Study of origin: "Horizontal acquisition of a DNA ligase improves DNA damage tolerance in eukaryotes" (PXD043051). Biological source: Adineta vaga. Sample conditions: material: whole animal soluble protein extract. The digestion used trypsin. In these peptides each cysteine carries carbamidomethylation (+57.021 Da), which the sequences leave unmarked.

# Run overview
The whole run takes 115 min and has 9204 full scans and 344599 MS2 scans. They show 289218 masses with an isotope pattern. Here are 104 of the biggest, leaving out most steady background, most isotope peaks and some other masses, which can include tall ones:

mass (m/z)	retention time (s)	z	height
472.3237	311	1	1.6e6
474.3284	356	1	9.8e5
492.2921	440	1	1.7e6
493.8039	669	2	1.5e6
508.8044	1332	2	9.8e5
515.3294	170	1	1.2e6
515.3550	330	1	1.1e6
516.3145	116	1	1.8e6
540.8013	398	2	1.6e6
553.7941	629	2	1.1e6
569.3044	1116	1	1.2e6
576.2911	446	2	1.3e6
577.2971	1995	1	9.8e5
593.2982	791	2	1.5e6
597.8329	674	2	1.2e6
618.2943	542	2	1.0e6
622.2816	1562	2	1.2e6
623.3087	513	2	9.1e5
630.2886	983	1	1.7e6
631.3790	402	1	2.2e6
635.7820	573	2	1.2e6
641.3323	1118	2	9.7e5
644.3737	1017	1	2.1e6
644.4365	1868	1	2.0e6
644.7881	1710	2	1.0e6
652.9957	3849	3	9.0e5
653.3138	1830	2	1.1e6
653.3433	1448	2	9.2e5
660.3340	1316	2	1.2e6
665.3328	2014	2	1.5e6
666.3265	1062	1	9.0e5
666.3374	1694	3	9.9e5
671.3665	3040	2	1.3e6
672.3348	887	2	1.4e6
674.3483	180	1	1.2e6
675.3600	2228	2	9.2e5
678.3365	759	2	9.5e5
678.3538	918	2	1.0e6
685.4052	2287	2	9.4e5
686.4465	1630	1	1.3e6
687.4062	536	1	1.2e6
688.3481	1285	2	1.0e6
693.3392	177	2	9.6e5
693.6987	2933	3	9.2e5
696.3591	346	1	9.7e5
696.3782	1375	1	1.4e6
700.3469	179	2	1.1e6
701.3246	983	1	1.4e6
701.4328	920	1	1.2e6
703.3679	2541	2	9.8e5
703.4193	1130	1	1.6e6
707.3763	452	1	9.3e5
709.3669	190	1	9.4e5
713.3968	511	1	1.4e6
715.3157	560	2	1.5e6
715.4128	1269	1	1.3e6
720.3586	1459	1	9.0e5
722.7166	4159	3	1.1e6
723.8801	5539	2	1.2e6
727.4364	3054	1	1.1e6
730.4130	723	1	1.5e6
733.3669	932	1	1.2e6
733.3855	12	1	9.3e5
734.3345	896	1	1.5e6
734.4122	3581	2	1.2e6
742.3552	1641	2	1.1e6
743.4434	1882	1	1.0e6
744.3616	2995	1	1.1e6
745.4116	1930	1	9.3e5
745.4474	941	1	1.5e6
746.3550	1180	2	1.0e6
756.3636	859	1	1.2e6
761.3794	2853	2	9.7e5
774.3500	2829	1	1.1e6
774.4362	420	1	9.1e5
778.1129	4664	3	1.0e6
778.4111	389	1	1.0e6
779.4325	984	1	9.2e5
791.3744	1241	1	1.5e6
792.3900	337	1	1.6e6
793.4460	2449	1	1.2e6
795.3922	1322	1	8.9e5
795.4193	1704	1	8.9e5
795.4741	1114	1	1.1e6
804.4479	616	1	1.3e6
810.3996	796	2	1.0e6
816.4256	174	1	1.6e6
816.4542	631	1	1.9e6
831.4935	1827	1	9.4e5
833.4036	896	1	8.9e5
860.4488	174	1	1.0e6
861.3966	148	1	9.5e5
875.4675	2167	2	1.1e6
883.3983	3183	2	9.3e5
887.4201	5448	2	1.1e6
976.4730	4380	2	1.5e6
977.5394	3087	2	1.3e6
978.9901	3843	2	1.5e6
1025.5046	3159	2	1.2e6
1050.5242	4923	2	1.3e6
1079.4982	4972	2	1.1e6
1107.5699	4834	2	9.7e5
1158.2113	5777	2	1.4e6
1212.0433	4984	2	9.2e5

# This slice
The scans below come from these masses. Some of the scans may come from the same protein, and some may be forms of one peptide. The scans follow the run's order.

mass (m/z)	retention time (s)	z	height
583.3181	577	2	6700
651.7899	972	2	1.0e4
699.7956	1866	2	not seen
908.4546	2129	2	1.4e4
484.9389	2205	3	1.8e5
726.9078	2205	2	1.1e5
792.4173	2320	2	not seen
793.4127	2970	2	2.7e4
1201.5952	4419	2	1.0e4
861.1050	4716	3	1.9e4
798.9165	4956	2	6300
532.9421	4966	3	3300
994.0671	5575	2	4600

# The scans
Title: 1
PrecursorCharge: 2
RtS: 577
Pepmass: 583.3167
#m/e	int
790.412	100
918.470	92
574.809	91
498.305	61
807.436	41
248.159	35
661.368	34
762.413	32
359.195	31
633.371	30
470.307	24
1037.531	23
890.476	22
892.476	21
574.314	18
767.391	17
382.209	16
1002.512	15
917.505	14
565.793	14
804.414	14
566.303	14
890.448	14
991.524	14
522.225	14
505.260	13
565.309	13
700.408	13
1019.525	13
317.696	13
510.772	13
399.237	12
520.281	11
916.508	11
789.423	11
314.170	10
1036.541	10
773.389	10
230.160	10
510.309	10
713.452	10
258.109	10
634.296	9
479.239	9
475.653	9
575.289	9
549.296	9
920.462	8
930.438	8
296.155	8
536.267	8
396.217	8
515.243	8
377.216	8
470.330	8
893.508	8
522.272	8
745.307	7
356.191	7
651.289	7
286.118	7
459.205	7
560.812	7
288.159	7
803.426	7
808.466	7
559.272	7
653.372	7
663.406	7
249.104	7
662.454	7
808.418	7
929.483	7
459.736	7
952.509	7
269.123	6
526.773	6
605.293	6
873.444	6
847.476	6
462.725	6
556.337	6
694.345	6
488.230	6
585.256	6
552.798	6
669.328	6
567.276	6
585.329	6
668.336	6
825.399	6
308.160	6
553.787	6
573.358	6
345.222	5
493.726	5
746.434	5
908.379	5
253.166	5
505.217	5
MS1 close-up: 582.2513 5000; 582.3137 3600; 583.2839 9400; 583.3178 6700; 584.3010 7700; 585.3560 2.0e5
Labelled peaks: 248.159 [y2]; 253.166 [b2-17]; 258.109 [internal EQ]; 359.195 [y3-17]; 382.209 [b3-17]; 399.237 [b3]; 459.736 [b7^2]; 470.307 [a4]; 488.230 [y4-17]; 498.305 [b4]; 505.260 [y4]; 526.773 [y8^2]; 574.314 [precursor-18^2]; 574.809 [precursor-17^2]; 633.371 [a5]; 651.289 [y5-17]; 661.368 [b5]; 668.336 [y5]; 762.413 [a6]; 767.391 [y6]; 773.389 [b6-17]; 790.412 [b6]; 890.476 [a7]; 918.470 [b7]; 991.524 [a8]; 1019.525 [b8]
Peptide candidates:
1. LREVYEQTK (0.99)
From: non-specific serine/threonine protein kinase (EDS130_LOCUS19620, A0A814NLU8, Adineta ricciae)

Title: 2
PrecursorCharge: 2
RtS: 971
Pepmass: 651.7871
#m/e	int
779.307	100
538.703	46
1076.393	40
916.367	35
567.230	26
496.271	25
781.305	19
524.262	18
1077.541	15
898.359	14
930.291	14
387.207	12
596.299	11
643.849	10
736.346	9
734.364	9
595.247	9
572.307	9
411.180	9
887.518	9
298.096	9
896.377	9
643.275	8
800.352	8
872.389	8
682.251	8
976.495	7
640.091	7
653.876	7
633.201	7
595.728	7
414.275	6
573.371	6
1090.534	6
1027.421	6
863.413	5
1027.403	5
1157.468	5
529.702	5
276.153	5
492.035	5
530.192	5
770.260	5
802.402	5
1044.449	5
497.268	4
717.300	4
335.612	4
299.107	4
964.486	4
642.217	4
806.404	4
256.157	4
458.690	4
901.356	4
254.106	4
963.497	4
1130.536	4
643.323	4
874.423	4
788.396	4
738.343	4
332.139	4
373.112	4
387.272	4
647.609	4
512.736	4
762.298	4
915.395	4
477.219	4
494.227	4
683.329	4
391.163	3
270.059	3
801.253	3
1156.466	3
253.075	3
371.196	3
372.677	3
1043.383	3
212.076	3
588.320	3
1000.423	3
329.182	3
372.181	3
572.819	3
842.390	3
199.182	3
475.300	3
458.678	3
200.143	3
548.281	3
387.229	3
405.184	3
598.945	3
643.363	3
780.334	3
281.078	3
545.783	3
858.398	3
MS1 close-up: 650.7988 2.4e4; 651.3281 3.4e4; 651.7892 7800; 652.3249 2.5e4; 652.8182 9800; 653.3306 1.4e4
Labelled peaks: 199.182 [a2]; 276.153 [y2]; 298.096 [internal CH]; 387.207 [b3]; 411.180 [internal ICH]; 458.690 [y7^2]; 496.271 [a4]; 524.262 [b4]; 529.702 [y8-18^2]; 530.192 [y8-17^2]; 538.703 [y8^2]; 567.230 [y4]; 595.247 [y9^2]; 633.201 [internal PDCME]; 643.275 [precursor-17^2]; 682.251 [y5]; 736.346 [b6]; 779.307 [y6]; 896.377 [b7]; 898.359 [y7-18]; 916.367 [y7]; 1027.421 [b8]; 1076.393 [y8]; 1156.466 [b9]
Peptide candidates:
1. LICHPDCMEK (0.99)
From: non-specific serine/threonine protein kinase (EDS130_LOCUS19620, A0A814NLU8, Adineta ricciae)

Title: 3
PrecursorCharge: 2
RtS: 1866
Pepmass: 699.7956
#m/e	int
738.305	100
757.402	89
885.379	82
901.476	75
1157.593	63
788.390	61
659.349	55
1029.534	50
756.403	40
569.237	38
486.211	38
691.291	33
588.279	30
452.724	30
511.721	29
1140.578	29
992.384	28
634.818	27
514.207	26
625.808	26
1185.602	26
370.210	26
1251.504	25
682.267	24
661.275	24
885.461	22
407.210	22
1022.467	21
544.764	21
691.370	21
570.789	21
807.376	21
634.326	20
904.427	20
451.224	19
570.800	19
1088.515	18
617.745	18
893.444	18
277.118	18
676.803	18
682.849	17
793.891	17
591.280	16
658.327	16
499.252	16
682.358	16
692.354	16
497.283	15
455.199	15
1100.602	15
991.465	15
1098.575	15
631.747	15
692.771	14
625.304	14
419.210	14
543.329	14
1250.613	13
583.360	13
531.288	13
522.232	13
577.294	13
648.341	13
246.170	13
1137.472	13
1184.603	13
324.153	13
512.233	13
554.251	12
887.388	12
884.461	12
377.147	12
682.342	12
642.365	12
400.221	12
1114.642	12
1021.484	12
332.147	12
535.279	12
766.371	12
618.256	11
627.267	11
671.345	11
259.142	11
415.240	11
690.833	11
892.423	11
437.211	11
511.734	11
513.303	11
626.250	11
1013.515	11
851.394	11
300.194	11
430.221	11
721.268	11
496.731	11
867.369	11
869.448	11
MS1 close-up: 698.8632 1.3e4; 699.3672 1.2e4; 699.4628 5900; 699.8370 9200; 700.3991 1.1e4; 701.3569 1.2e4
Labelled peaks: 259.142 [y2-17]; 377.147 [b3]; 407.210 [y3]; 486.211 [a4]; 511.721 [y8^2]; 514.207 [b4]; 522.232 [y4]; 569.237 [y9^2]; 617.745 [y10-17^2]; 626.250 [y10^2]; 661.275 [b5]; 691.291 [precursor-17^2]; 721.268 [y6-17]; 738.305 [y6]; 867.369 [y7-18]; 885.379 [y7]; 992.384 [b8]; 1137.472 [y9]; 1251.504 [y10]
Peptide candidates:
1. FNDHFSEDMTR (0.99)
From: non-specific serine/threonine protein kinase (EDS130_LOCUS19620, A0A814NLU8, Adineta ricciae)
Probably mixed in: LQQQIEQLQDR, 2+, precursor 699.87. Ions: 370.210 [b3]; 531.288 [y4]; 659.349 [y5]; 788.390 [y6]; 901.476 [y7]; 1029.534 [y8]; 1157.593 [y9]

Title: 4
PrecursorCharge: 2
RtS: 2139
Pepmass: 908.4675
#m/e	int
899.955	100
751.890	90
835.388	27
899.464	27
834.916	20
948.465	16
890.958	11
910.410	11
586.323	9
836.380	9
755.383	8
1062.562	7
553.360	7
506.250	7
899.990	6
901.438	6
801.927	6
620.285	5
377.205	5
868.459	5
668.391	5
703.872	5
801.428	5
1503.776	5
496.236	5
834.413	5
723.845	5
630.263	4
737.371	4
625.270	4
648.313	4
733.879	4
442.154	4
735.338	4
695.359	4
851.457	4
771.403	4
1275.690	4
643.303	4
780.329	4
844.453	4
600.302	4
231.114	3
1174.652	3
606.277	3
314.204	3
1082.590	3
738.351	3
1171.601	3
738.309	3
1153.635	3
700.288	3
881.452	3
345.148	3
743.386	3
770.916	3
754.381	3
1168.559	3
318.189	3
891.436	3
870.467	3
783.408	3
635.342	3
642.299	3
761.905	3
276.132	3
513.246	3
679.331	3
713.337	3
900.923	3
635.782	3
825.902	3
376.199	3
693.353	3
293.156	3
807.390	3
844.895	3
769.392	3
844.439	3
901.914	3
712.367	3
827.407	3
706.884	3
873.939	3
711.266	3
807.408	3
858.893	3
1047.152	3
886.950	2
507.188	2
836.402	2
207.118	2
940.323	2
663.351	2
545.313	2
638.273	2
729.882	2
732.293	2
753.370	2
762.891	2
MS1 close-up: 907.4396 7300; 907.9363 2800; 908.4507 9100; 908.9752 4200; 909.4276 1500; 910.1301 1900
Labelled peaks: 276.132 [b2]; 376.199 [a3]; 377.205 [y3]; 506.250 [y4]; 620.285 [y5]; 625.270 [b5-17]; 642.299 [b5]; 706.884 [y12^2]; 737.371 [b6-18]; 738.351 [b6-17]; 755.383 [b6]; 761.905 [y13-18^2]; 770.916 [y13^2]; 835.388 [y7]; 844.439 [y14^2]; 851.457 [b7-17]; 868.459 [b7]; 899.464 [precursor-18^2]; 899.955 [precursor-17^2]; 948.465 [y8]; 1082.590 [b9]; 1174.652 [y10]; 1275.690 [y11]
Peptide candidates:
1. QFQHTLLLTNNETEK (0.99)
From: non-specific serine/threonine protein kinase (EDS130_LOCUS19620, A0A814NLU8, Adineta ricciae)

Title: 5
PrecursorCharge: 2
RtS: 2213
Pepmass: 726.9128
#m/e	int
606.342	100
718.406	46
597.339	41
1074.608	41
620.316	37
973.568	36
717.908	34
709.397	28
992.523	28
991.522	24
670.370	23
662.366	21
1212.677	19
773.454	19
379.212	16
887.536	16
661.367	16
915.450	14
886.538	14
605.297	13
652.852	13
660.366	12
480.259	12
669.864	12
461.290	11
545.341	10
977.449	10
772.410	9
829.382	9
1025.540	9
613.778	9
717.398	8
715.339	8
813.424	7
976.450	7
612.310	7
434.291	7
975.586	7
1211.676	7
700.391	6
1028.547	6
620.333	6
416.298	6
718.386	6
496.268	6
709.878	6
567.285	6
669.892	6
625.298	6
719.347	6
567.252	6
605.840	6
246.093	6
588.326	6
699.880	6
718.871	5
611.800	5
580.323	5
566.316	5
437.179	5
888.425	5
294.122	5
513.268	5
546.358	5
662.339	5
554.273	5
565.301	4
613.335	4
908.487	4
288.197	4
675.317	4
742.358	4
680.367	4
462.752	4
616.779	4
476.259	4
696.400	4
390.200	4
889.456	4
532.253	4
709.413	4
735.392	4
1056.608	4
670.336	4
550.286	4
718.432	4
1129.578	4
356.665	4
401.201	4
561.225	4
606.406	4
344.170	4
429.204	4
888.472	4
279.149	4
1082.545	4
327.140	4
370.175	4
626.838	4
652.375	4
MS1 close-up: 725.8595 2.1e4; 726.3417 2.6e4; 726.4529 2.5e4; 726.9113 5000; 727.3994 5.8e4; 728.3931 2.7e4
Labelled peaks: 379.212 [b3]; 416.298 [y3]; 480.259 [b4]; 545.341 [y4]; 567.285 [b5]; 597.339 [y10-18^2]; 606.342 [y10^2]; 652.375 [a6]; 660.366 [y5]; 661.367 [y11-18^2]; 662.366 [b6-18]; 670.370 [y11^2]; 680.367 [b6]; 717.908 [precursor-18^2]; 718.406 [precursor-17^2]; 773.454 [y6]; 886.538 [y7]; 908.487 [b8]; 973.568 [y8]; 1056.608 [y9-18]; 1074.608 [y9]; 1211.676 [y10]
Peptide candidates:
1. LQHTSLLDELKR (0.99)
From: non-specific serine/threonine protein kinase (EDS130_LOCUS19620, A0A814NLU8, Adineta ricciae)

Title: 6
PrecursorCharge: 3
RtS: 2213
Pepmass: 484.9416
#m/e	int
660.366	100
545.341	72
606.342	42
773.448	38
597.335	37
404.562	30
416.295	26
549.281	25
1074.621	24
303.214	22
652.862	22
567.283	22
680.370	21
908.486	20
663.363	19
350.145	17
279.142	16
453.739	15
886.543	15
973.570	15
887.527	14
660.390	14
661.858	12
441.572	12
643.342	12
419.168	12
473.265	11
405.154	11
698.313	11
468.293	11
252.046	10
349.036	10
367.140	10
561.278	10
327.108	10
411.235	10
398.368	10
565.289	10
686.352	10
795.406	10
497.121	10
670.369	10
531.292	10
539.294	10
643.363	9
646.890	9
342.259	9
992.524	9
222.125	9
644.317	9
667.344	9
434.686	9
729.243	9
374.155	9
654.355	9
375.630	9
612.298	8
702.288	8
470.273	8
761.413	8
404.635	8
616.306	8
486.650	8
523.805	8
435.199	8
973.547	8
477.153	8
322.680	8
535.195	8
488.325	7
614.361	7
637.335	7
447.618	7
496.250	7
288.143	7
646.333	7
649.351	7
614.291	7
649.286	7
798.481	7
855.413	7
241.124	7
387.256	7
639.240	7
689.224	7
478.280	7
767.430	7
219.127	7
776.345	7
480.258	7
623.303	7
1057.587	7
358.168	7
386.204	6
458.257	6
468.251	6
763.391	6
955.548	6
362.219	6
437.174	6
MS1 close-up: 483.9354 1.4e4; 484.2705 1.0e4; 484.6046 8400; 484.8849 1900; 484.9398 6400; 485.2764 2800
The same neutral mass as scan 5, at another charge and at about the same time. Recurring here: that scan's y4, y5, y6, y7, y8, y9, y10^2 and y11^2.
Labelled peaks: 303.214 [y2]; 404.562 [y10^3]; 416.295 [y3]; 478.280 [y8-18^2]; 480.258 [b4]; 539.294 [a5]; 545.341 [y4]; 549.281 [b5-18]; 567.283 [b5]; 597.335 [y10-18^2]; 606.342 [y10^2]; 643.342 [y5-17]; 660.366 [y5]; 661.858 [y11-17^2]; 670.369 [y11^2]; 680.370 [b6]; 773.448 [y6]; 886.543 [y7]; 908.486 [b8]; 955.548 [y8-18]; 973.570 [y8]; 1057.587 [y9-17]; 1074.621 [y9]
Peptide candidates:
1. LQHTSLLDELKR (0.99)
From: non-specific serine/threonine protein kinase (EDS130_LOCUS19620, A0A814NLU8, Adineta ricciae)

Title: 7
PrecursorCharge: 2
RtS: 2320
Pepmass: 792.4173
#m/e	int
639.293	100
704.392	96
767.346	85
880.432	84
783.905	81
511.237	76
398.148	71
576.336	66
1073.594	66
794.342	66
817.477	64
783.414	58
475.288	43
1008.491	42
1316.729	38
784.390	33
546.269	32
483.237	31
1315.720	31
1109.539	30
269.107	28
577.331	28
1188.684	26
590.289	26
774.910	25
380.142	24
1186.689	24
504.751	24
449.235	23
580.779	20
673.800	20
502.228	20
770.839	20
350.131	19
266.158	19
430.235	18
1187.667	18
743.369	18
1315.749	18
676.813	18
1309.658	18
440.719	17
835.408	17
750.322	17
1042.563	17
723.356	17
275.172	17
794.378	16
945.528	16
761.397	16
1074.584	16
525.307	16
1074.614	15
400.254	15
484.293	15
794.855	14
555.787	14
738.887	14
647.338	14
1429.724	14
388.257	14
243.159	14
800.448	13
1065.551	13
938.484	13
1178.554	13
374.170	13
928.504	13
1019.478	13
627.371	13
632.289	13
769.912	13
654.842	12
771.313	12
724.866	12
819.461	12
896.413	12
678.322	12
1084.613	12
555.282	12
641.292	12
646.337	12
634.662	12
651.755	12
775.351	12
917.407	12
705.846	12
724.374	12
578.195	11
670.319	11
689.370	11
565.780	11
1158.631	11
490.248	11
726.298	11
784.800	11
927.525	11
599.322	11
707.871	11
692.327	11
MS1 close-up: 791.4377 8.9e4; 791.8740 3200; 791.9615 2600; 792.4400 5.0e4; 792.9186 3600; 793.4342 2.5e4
Labelled peaks: 269.107 [b2]; 275.172 [y2]; 380.142 [b3-18]; 388.257 [y3]; 398.148 [b3]; 440.719 [b7^2]; 475.288 [y4]; 483.237 [a4]; 504.751 [b8^2]; 511.237 [b4]; 546.269 [b9-18^2]; 555.282 [b9^2]; 555.787 [b9^2 M+1]; 576.336 [y5]; 639.293 [b5]; 704.392 [y6]; 750.322 [b6-17]; 767.346 [b6]; 783.414 [precursor-18^2]; 783.905 [precursor-17^2]; 800.448 [y7-17]; 817.477 [y7]; 880.432 [b7]; 927.525 [y8-18]; 928.504 [y8-17]; 945.528 [y8]; 1008.491 [b8]; 1073.594 [y9]; 1109.539 [b9]; 1178.554 [b10-18]; 1186.689 [y10]; 1309.658 [b11]; 1315.720 [y11]; 1316.729 [y11 M+1]; 1429.724 [y12-17]
Peptide candidates:
1. HMEIQQLQTSLQK (0.99)
From: non-specific serine/threonine protein kinase (EDS130_LOCUS19620, A0A814NLU8, Adineta ricciae)

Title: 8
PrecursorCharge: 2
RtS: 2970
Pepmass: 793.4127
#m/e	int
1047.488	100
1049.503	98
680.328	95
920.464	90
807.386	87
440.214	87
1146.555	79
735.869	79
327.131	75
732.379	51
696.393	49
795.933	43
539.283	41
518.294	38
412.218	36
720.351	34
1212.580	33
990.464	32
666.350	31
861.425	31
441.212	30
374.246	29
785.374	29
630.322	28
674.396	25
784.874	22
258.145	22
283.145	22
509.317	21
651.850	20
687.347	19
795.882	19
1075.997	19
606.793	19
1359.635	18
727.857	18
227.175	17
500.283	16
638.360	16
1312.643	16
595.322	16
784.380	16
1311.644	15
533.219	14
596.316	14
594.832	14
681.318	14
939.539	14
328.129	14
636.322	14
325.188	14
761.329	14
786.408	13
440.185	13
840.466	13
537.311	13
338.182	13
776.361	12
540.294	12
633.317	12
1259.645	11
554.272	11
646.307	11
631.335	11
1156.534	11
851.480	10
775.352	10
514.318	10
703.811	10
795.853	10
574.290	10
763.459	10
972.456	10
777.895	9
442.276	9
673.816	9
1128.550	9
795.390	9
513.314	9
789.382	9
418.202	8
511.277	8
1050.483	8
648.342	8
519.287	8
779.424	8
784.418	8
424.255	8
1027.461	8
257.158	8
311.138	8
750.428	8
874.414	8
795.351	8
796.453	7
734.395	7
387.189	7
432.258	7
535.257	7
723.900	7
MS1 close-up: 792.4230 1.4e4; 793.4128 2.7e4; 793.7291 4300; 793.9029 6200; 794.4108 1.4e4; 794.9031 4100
Labelled peaks: 227.175 [b2]; 257.158 [y2-18]; 258.145 [y2-17]; 374.246 [b3]; 500.283 [y4-18]; 518.294 [y4]; 519.287 [b4-18]; 537.311 [b4]; 606.793 [y10^2]; 633.317 [y5]; 648.342 [b5-18]; 666.350 [b5]; 680.328 [y11^2]; 720.351 [y6]; 727.857 [y12-18^2]; 779.424 [b6]; 784.418 [precursor-18^2]; 789.382 [y7-18]; 807.386 [y7]; 920.464 [y8]; 1049.503 [y9]; 1212.580 [y10]; 1311.644 [b11]; 1312.643 [b11 M+1]; 1359.635 [y11]
Peptide candidates:
1. LLFYELSSDKDQK (0.99)
From: non-specific serine/threonine protein kinase (EDS130_LOCUS19620, A0A814NLU8, Adineta ricciae)

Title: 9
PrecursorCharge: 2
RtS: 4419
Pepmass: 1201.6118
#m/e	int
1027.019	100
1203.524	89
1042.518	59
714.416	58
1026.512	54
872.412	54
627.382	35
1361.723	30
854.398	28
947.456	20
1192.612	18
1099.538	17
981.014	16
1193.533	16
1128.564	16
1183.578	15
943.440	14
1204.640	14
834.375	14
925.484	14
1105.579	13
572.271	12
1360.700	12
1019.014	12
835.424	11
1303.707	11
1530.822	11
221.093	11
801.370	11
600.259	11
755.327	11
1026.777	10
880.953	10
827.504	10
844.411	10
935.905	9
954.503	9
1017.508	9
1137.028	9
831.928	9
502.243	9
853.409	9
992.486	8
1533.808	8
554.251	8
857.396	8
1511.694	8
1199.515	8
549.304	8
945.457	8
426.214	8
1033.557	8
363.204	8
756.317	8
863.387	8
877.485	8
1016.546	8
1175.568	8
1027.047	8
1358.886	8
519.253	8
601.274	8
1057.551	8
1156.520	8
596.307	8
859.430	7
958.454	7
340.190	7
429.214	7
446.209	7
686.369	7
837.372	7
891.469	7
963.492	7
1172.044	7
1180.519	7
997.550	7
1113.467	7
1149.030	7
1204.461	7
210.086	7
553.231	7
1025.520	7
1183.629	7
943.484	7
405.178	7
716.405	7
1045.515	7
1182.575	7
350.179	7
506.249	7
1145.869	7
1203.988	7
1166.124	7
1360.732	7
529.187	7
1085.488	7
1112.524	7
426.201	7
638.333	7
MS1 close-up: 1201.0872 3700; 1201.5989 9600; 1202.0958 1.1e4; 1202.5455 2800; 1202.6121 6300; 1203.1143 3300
Labelled peaks: 340.190 [internal PEI]; 426.201 [b5-18]; 554.251 [b6-18]; 572.271 [b6]; 627.382 [y5]; 714.416 [y6]; 755.327 [b8-18]; 756.317 [b8-17]; 827.504 [y7]; 854.398 [b9-18]; 872.412 [b9]; 943.440 [b10]; 1042.518 [b11]; 1099.538 [b12]; 1105.579 [y9]; 1182.575 [b13-18]; 1183.578 [b13-17]; 1192.612 [precursor-18^2]; 1303.707 [y11]; 1360.700 [y12]; 1530.822 [y14]
Peptide candidates:
1. ADGTVQSNVAVGTPDYISPEILR (0.90)
From: non-specific serine/threonine protein kinase (EDS130_LOCUS19620, A0A814NLU8, Adineta ricciae)

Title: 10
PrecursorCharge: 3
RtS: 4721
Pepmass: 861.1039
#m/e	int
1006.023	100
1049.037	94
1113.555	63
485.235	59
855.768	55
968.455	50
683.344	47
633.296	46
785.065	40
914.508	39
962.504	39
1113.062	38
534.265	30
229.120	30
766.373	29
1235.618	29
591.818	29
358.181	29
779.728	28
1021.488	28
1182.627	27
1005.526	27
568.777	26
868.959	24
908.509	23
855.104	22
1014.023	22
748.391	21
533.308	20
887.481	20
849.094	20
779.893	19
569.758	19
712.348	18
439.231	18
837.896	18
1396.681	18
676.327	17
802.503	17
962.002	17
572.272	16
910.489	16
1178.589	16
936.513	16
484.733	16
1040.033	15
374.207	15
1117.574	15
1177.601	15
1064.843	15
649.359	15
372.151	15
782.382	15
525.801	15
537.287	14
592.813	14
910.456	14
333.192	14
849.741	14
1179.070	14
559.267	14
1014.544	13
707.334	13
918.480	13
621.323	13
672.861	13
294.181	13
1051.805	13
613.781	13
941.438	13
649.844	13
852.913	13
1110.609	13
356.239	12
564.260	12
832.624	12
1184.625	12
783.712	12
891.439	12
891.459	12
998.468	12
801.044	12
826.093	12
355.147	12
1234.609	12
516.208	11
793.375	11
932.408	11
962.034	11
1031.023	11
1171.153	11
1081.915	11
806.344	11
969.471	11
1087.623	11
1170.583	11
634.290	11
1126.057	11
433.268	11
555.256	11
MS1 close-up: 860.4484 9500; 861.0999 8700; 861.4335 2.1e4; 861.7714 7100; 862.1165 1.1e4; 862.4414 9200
Labelled peaks: 229.120 [b2]; 372.151 [internal DQQ]; 485.235 [b4]; 516.208 [internal RDED]; 572.272 [b5]; 634.290 [y10^2]; 712.348 [y11^2]; 779.893 [b14^2]; 785.065 [y20^3]; 855.104 [precursor-18^3]; 868.959 [y14^2]; 891.459 [y7-17]; 908.509 [y7]; 918.480 [y15^2]; 962.002 [y16^2]; 962.504 [y16^2 M+1]; 1005.526 [y17^2]; 1040.033 [y18-18^2]; 1049.037 [y18^2]; 1113.062 [y19^2]; 1113.555 [y19^2 M+1]; 1234.609 [y21^2]
Peptide candidates:
1. LDQQSSSVSLLRDEDPTLQFFR (0.99)
From: non-specific serine/threonine protein kinase (EDS130_LOCUS19620, A0A814NLU8, Adineta ricciae)
Probably mixed in: HGLEVTEMAVSELPGNPNAVWTVK, 3+, precursor 860.10. Ions: 533.308 [y4]; 766.373 [b7]; 914.508 [y8]; 968.455 [b9]; 1182.627 [y11]; 1396.681 [b13]

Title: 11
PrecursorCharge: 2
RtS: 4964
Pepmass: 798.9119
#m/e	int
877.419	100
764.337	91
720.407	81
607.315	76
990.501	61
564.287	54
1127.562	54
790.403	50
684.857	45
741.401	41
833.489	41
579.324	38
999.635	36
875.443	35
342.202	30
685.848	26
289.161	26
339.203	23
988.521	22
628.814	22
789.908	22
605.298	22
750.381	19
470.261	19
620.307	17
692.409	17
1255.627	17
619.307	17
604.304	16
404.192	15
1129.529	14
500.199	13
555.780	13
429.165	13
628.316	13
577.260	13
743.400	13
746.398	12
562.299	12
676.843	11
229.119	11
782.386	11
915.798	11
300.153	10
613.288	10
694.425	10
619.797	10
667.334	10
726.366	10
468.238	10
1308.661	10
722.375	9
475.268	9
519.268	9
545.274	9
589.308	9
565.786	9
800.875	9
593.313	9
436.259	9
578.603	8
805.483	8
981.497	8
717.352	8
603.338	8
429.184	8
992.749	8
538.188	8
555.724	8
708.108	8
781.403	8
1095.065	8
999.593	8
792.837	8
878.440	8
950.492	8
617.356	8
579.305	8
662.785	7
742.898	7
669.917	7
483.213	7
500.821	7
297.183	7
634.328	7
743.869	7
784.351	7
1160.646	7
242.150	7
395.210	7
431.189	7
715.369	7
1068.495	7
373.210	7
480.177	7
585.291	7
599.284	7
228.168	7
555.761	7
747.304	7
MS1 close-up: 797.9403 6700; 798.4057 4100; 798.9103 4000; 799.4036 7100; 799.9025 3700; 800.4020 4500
Labelled peaks: 229.119 [b2]; 242.150 [internal LQ]; 289.161 [y2]; 342.202 [b3]; 404.192 [y3]; 470.261 [b4]; 555.780 [y9-17^2]; 564.287 [y9^2]; 579.324 [a5]; 589.308 [b5-18]; 604.304 [y5]; 607.315 [b5]; 619.307 [y10-18^2]; 619.797 [y10-17^2]; 628.316 [y10^2]; 684.857 [y11^2]; 692.409 [a6]; 720.407 [b6]; 741.401 [y12^2]; 747.304 [y6-17]; 764.337 [y6]; 789.908 [precursor-18^2]; 790.403 [precursor-17^2]; 833.489 [b7]; 877.419 [y7]; 990.501 [y8]; 1127.562 [y9]; 1255.627 [y10]; 1308.661 [b11]
Peptide candidates:
1. DLLQHLLCSIDNR (0.99)
From: non-specific serine/threonine protein kinase (EDS130_LOCUS19620, A0A814NLU8, Adineta ricciae)

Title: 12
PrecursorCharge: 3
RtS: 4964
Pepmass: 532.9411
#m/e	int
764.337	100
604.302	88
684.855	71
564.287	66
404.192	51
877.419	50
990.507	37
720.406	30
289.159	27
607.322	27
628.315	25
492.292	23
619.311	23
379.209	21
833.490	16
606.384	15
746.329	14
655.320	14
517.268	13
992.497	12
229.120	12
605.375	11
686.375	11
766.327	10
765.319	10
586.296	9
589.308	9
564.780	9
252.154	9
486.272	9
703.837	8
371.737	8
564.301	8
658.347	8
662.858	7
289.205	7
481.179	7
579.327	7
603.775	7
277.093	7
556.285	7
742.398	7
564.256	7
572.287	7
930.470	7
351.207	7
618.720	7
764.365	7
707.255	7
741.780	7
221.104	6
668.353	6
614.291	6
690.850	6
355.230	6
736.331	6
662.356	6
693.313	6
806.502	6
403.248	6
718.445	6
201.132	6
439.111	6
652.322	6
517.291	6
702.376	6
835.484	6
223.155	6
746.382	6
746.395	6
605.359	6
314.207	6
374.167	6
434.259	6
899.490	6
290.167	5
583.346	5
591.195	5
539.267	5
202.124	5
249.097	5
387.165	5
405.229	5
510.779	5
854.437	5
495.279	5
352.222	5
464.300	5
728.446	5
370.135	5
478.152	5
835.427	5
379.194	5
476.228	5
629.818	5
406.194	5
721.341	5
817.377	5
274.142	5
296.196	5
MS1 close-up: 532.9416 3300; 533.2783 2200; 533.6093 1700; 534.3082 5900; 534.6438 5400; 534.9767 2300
Same neutral mass as scan 11, in a different charge state and at about the same time. Shared peaks include scan 11's y3, y5, y6, y7, y8, y9^2, y10^2 and y11^2.
Labelled peaks: 229.120 [b2]; 289.159 [y2]; 314.207 [a3]; 379.209 [internal LQH]; 387.165 [y3-17]; 404.192 [y3]; 492.292 [internal LLQH]; 517.268 [y4]; 564.287 [y9^2]; 579.327 [a5]; 586.296 [y5-18]; 589.308 [b5-18]; 604.302 [y5]; 607.322 [b5]; 619.311 [y10-18^2]; 628.315 [y10^2]; 684.855 [y11^2]; 720.406 [b6]; 746.329 [y6-18]; 764.337 [y6]; 833.490 [b7]; 877.419 [y7]; 990.507 [y8]
Peptide candidates:
1. DLLQHLLCSIDNR (0.99)
From: non-specific serine/threonine protein kinase (EDS130_LOCUS19620, A0A814NLU8, Adineta ricciae)

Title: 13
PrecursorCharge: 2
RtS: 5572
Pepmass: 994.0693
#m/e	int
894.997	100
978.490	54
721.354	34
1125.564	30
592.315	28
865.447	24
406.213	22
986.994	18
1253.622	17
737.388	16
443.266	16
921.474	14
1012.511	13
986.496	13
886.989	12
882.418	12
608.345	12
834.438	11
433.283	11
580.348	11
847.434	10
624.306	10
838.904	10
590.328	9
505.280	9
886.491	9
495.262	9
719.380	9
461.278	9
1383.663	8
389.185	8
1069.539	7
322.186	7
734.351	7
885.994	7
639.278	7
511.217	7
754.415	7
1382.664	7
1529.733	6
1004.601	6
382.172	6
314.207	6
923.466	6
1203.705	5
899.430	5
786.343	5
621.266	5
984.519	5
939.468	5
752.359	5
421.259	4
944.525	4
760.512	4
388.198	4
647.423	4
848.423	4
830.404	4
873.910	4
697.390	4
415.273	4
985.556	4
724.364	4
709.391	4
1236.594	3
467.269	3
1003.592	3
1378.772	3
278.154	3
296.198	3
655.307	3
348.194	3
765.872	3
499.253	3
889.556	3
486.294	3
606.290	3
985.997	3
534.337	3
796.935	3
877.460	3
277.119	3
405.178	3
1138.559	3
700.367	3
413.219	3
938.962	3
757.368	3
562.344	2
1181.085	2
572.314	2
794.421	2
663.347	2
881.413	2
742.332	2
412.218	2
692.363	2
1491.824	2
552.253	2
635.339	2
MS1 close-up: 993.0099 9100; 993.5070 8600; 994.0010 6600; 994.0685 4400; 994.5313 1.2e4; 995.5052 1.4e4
Labelled peaks: 296.198 [b3]; 322.186 [y2]; 412.218 [internal PVTN]; 421.259 [y3]; 499.253 [internal PVTNS]; 534.337 [y4]; 647.423 [y5]; 697.390 [b7]; 760.512 [y6]; 796.935 [y14^2]; 885.994 [y16-18^2]; 886.491 [y16-17^2]; 886.989 [y16-17^2 M+1]; 889.556 [y7]; 894.997 [y16^2]; 944.525 [y17^2]; 984.519 [b10]; 985.556 [precursor-17^2]; 1003.592 [y8]; 1203.705 [y10]; 1491.824 [y13]
Peptide candidates:
1. VVPVTNSSSINELLLVFR (0.99)
From: a variant or close relative of non-specific serine/threonine protein kinase (EDS130_LOCUS19620, A0A814NLU8, Adineta ricciae)

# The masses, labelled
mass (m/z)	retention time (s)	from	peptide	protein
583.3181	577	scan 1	LREVYEQTK	non-specific serine/threonine protein kinase (A0A814NLU8)
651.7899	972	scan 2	LICHPDCMEK	non-specific serine/threonine protein kinase (A0A814NLU8)
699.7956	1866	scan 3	FNDHFSEDMTR	non-specific serine/threonine protein kinase (A0A814NLU8)
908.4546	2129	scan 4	QFQHTLLLTNNETEK	non-specific serine/threonine protein kinase (A0A814NLU8)
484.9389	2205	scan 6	LQHTSLLDELKR	non-specific serine/threonine protein kinase (A0A814NLU8)
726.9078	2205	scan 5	LQHTSLLDELKR	non-specific serine/threonine protein kinase (A0A814NLU8)
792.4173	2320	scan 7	HMEIQQLQTSLQK	non-specific serine/threonine protein kinase (A0A814NLU8)
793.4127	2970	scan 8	LLFYELSSDKDQK	non-specific serine/threonine protein kinase (A0A814NLU8)
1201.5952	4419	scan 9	ADGTVQSNVAVGTPDYISPEILR	non-specific serine/threonine protein kinase (A0A814NLU8)
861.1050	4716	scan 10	LDQQSSSVSLLRDEDPTLQFFR	non-specific serine/threonine protein kinase (A0A814NLU8)
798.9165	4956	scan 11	DLLQHLLCSIDNR	non-specific serine/threonine protein kinase (A0A814NLU8)
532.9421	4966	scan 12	DLLQHLLCSIDNR	non-specific serine/threonine protein kinase (A0A814NLU8)
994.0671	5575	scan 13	VVPVTNSSSINELLLVFR	a variant or close relative of non-specific serine/threonine protein kinase (A0A814NLU8)

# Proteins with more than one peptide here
- Scans 1, 2, 3, 4, 5, 6, 7, 8, 9, 10, 11, 12 and 13: 11 peptides of non-specific serine/threonine protein kinase (EDS130_LOCUS19620, A0A814NLU8, Adineta ricciae) or of its close relatives.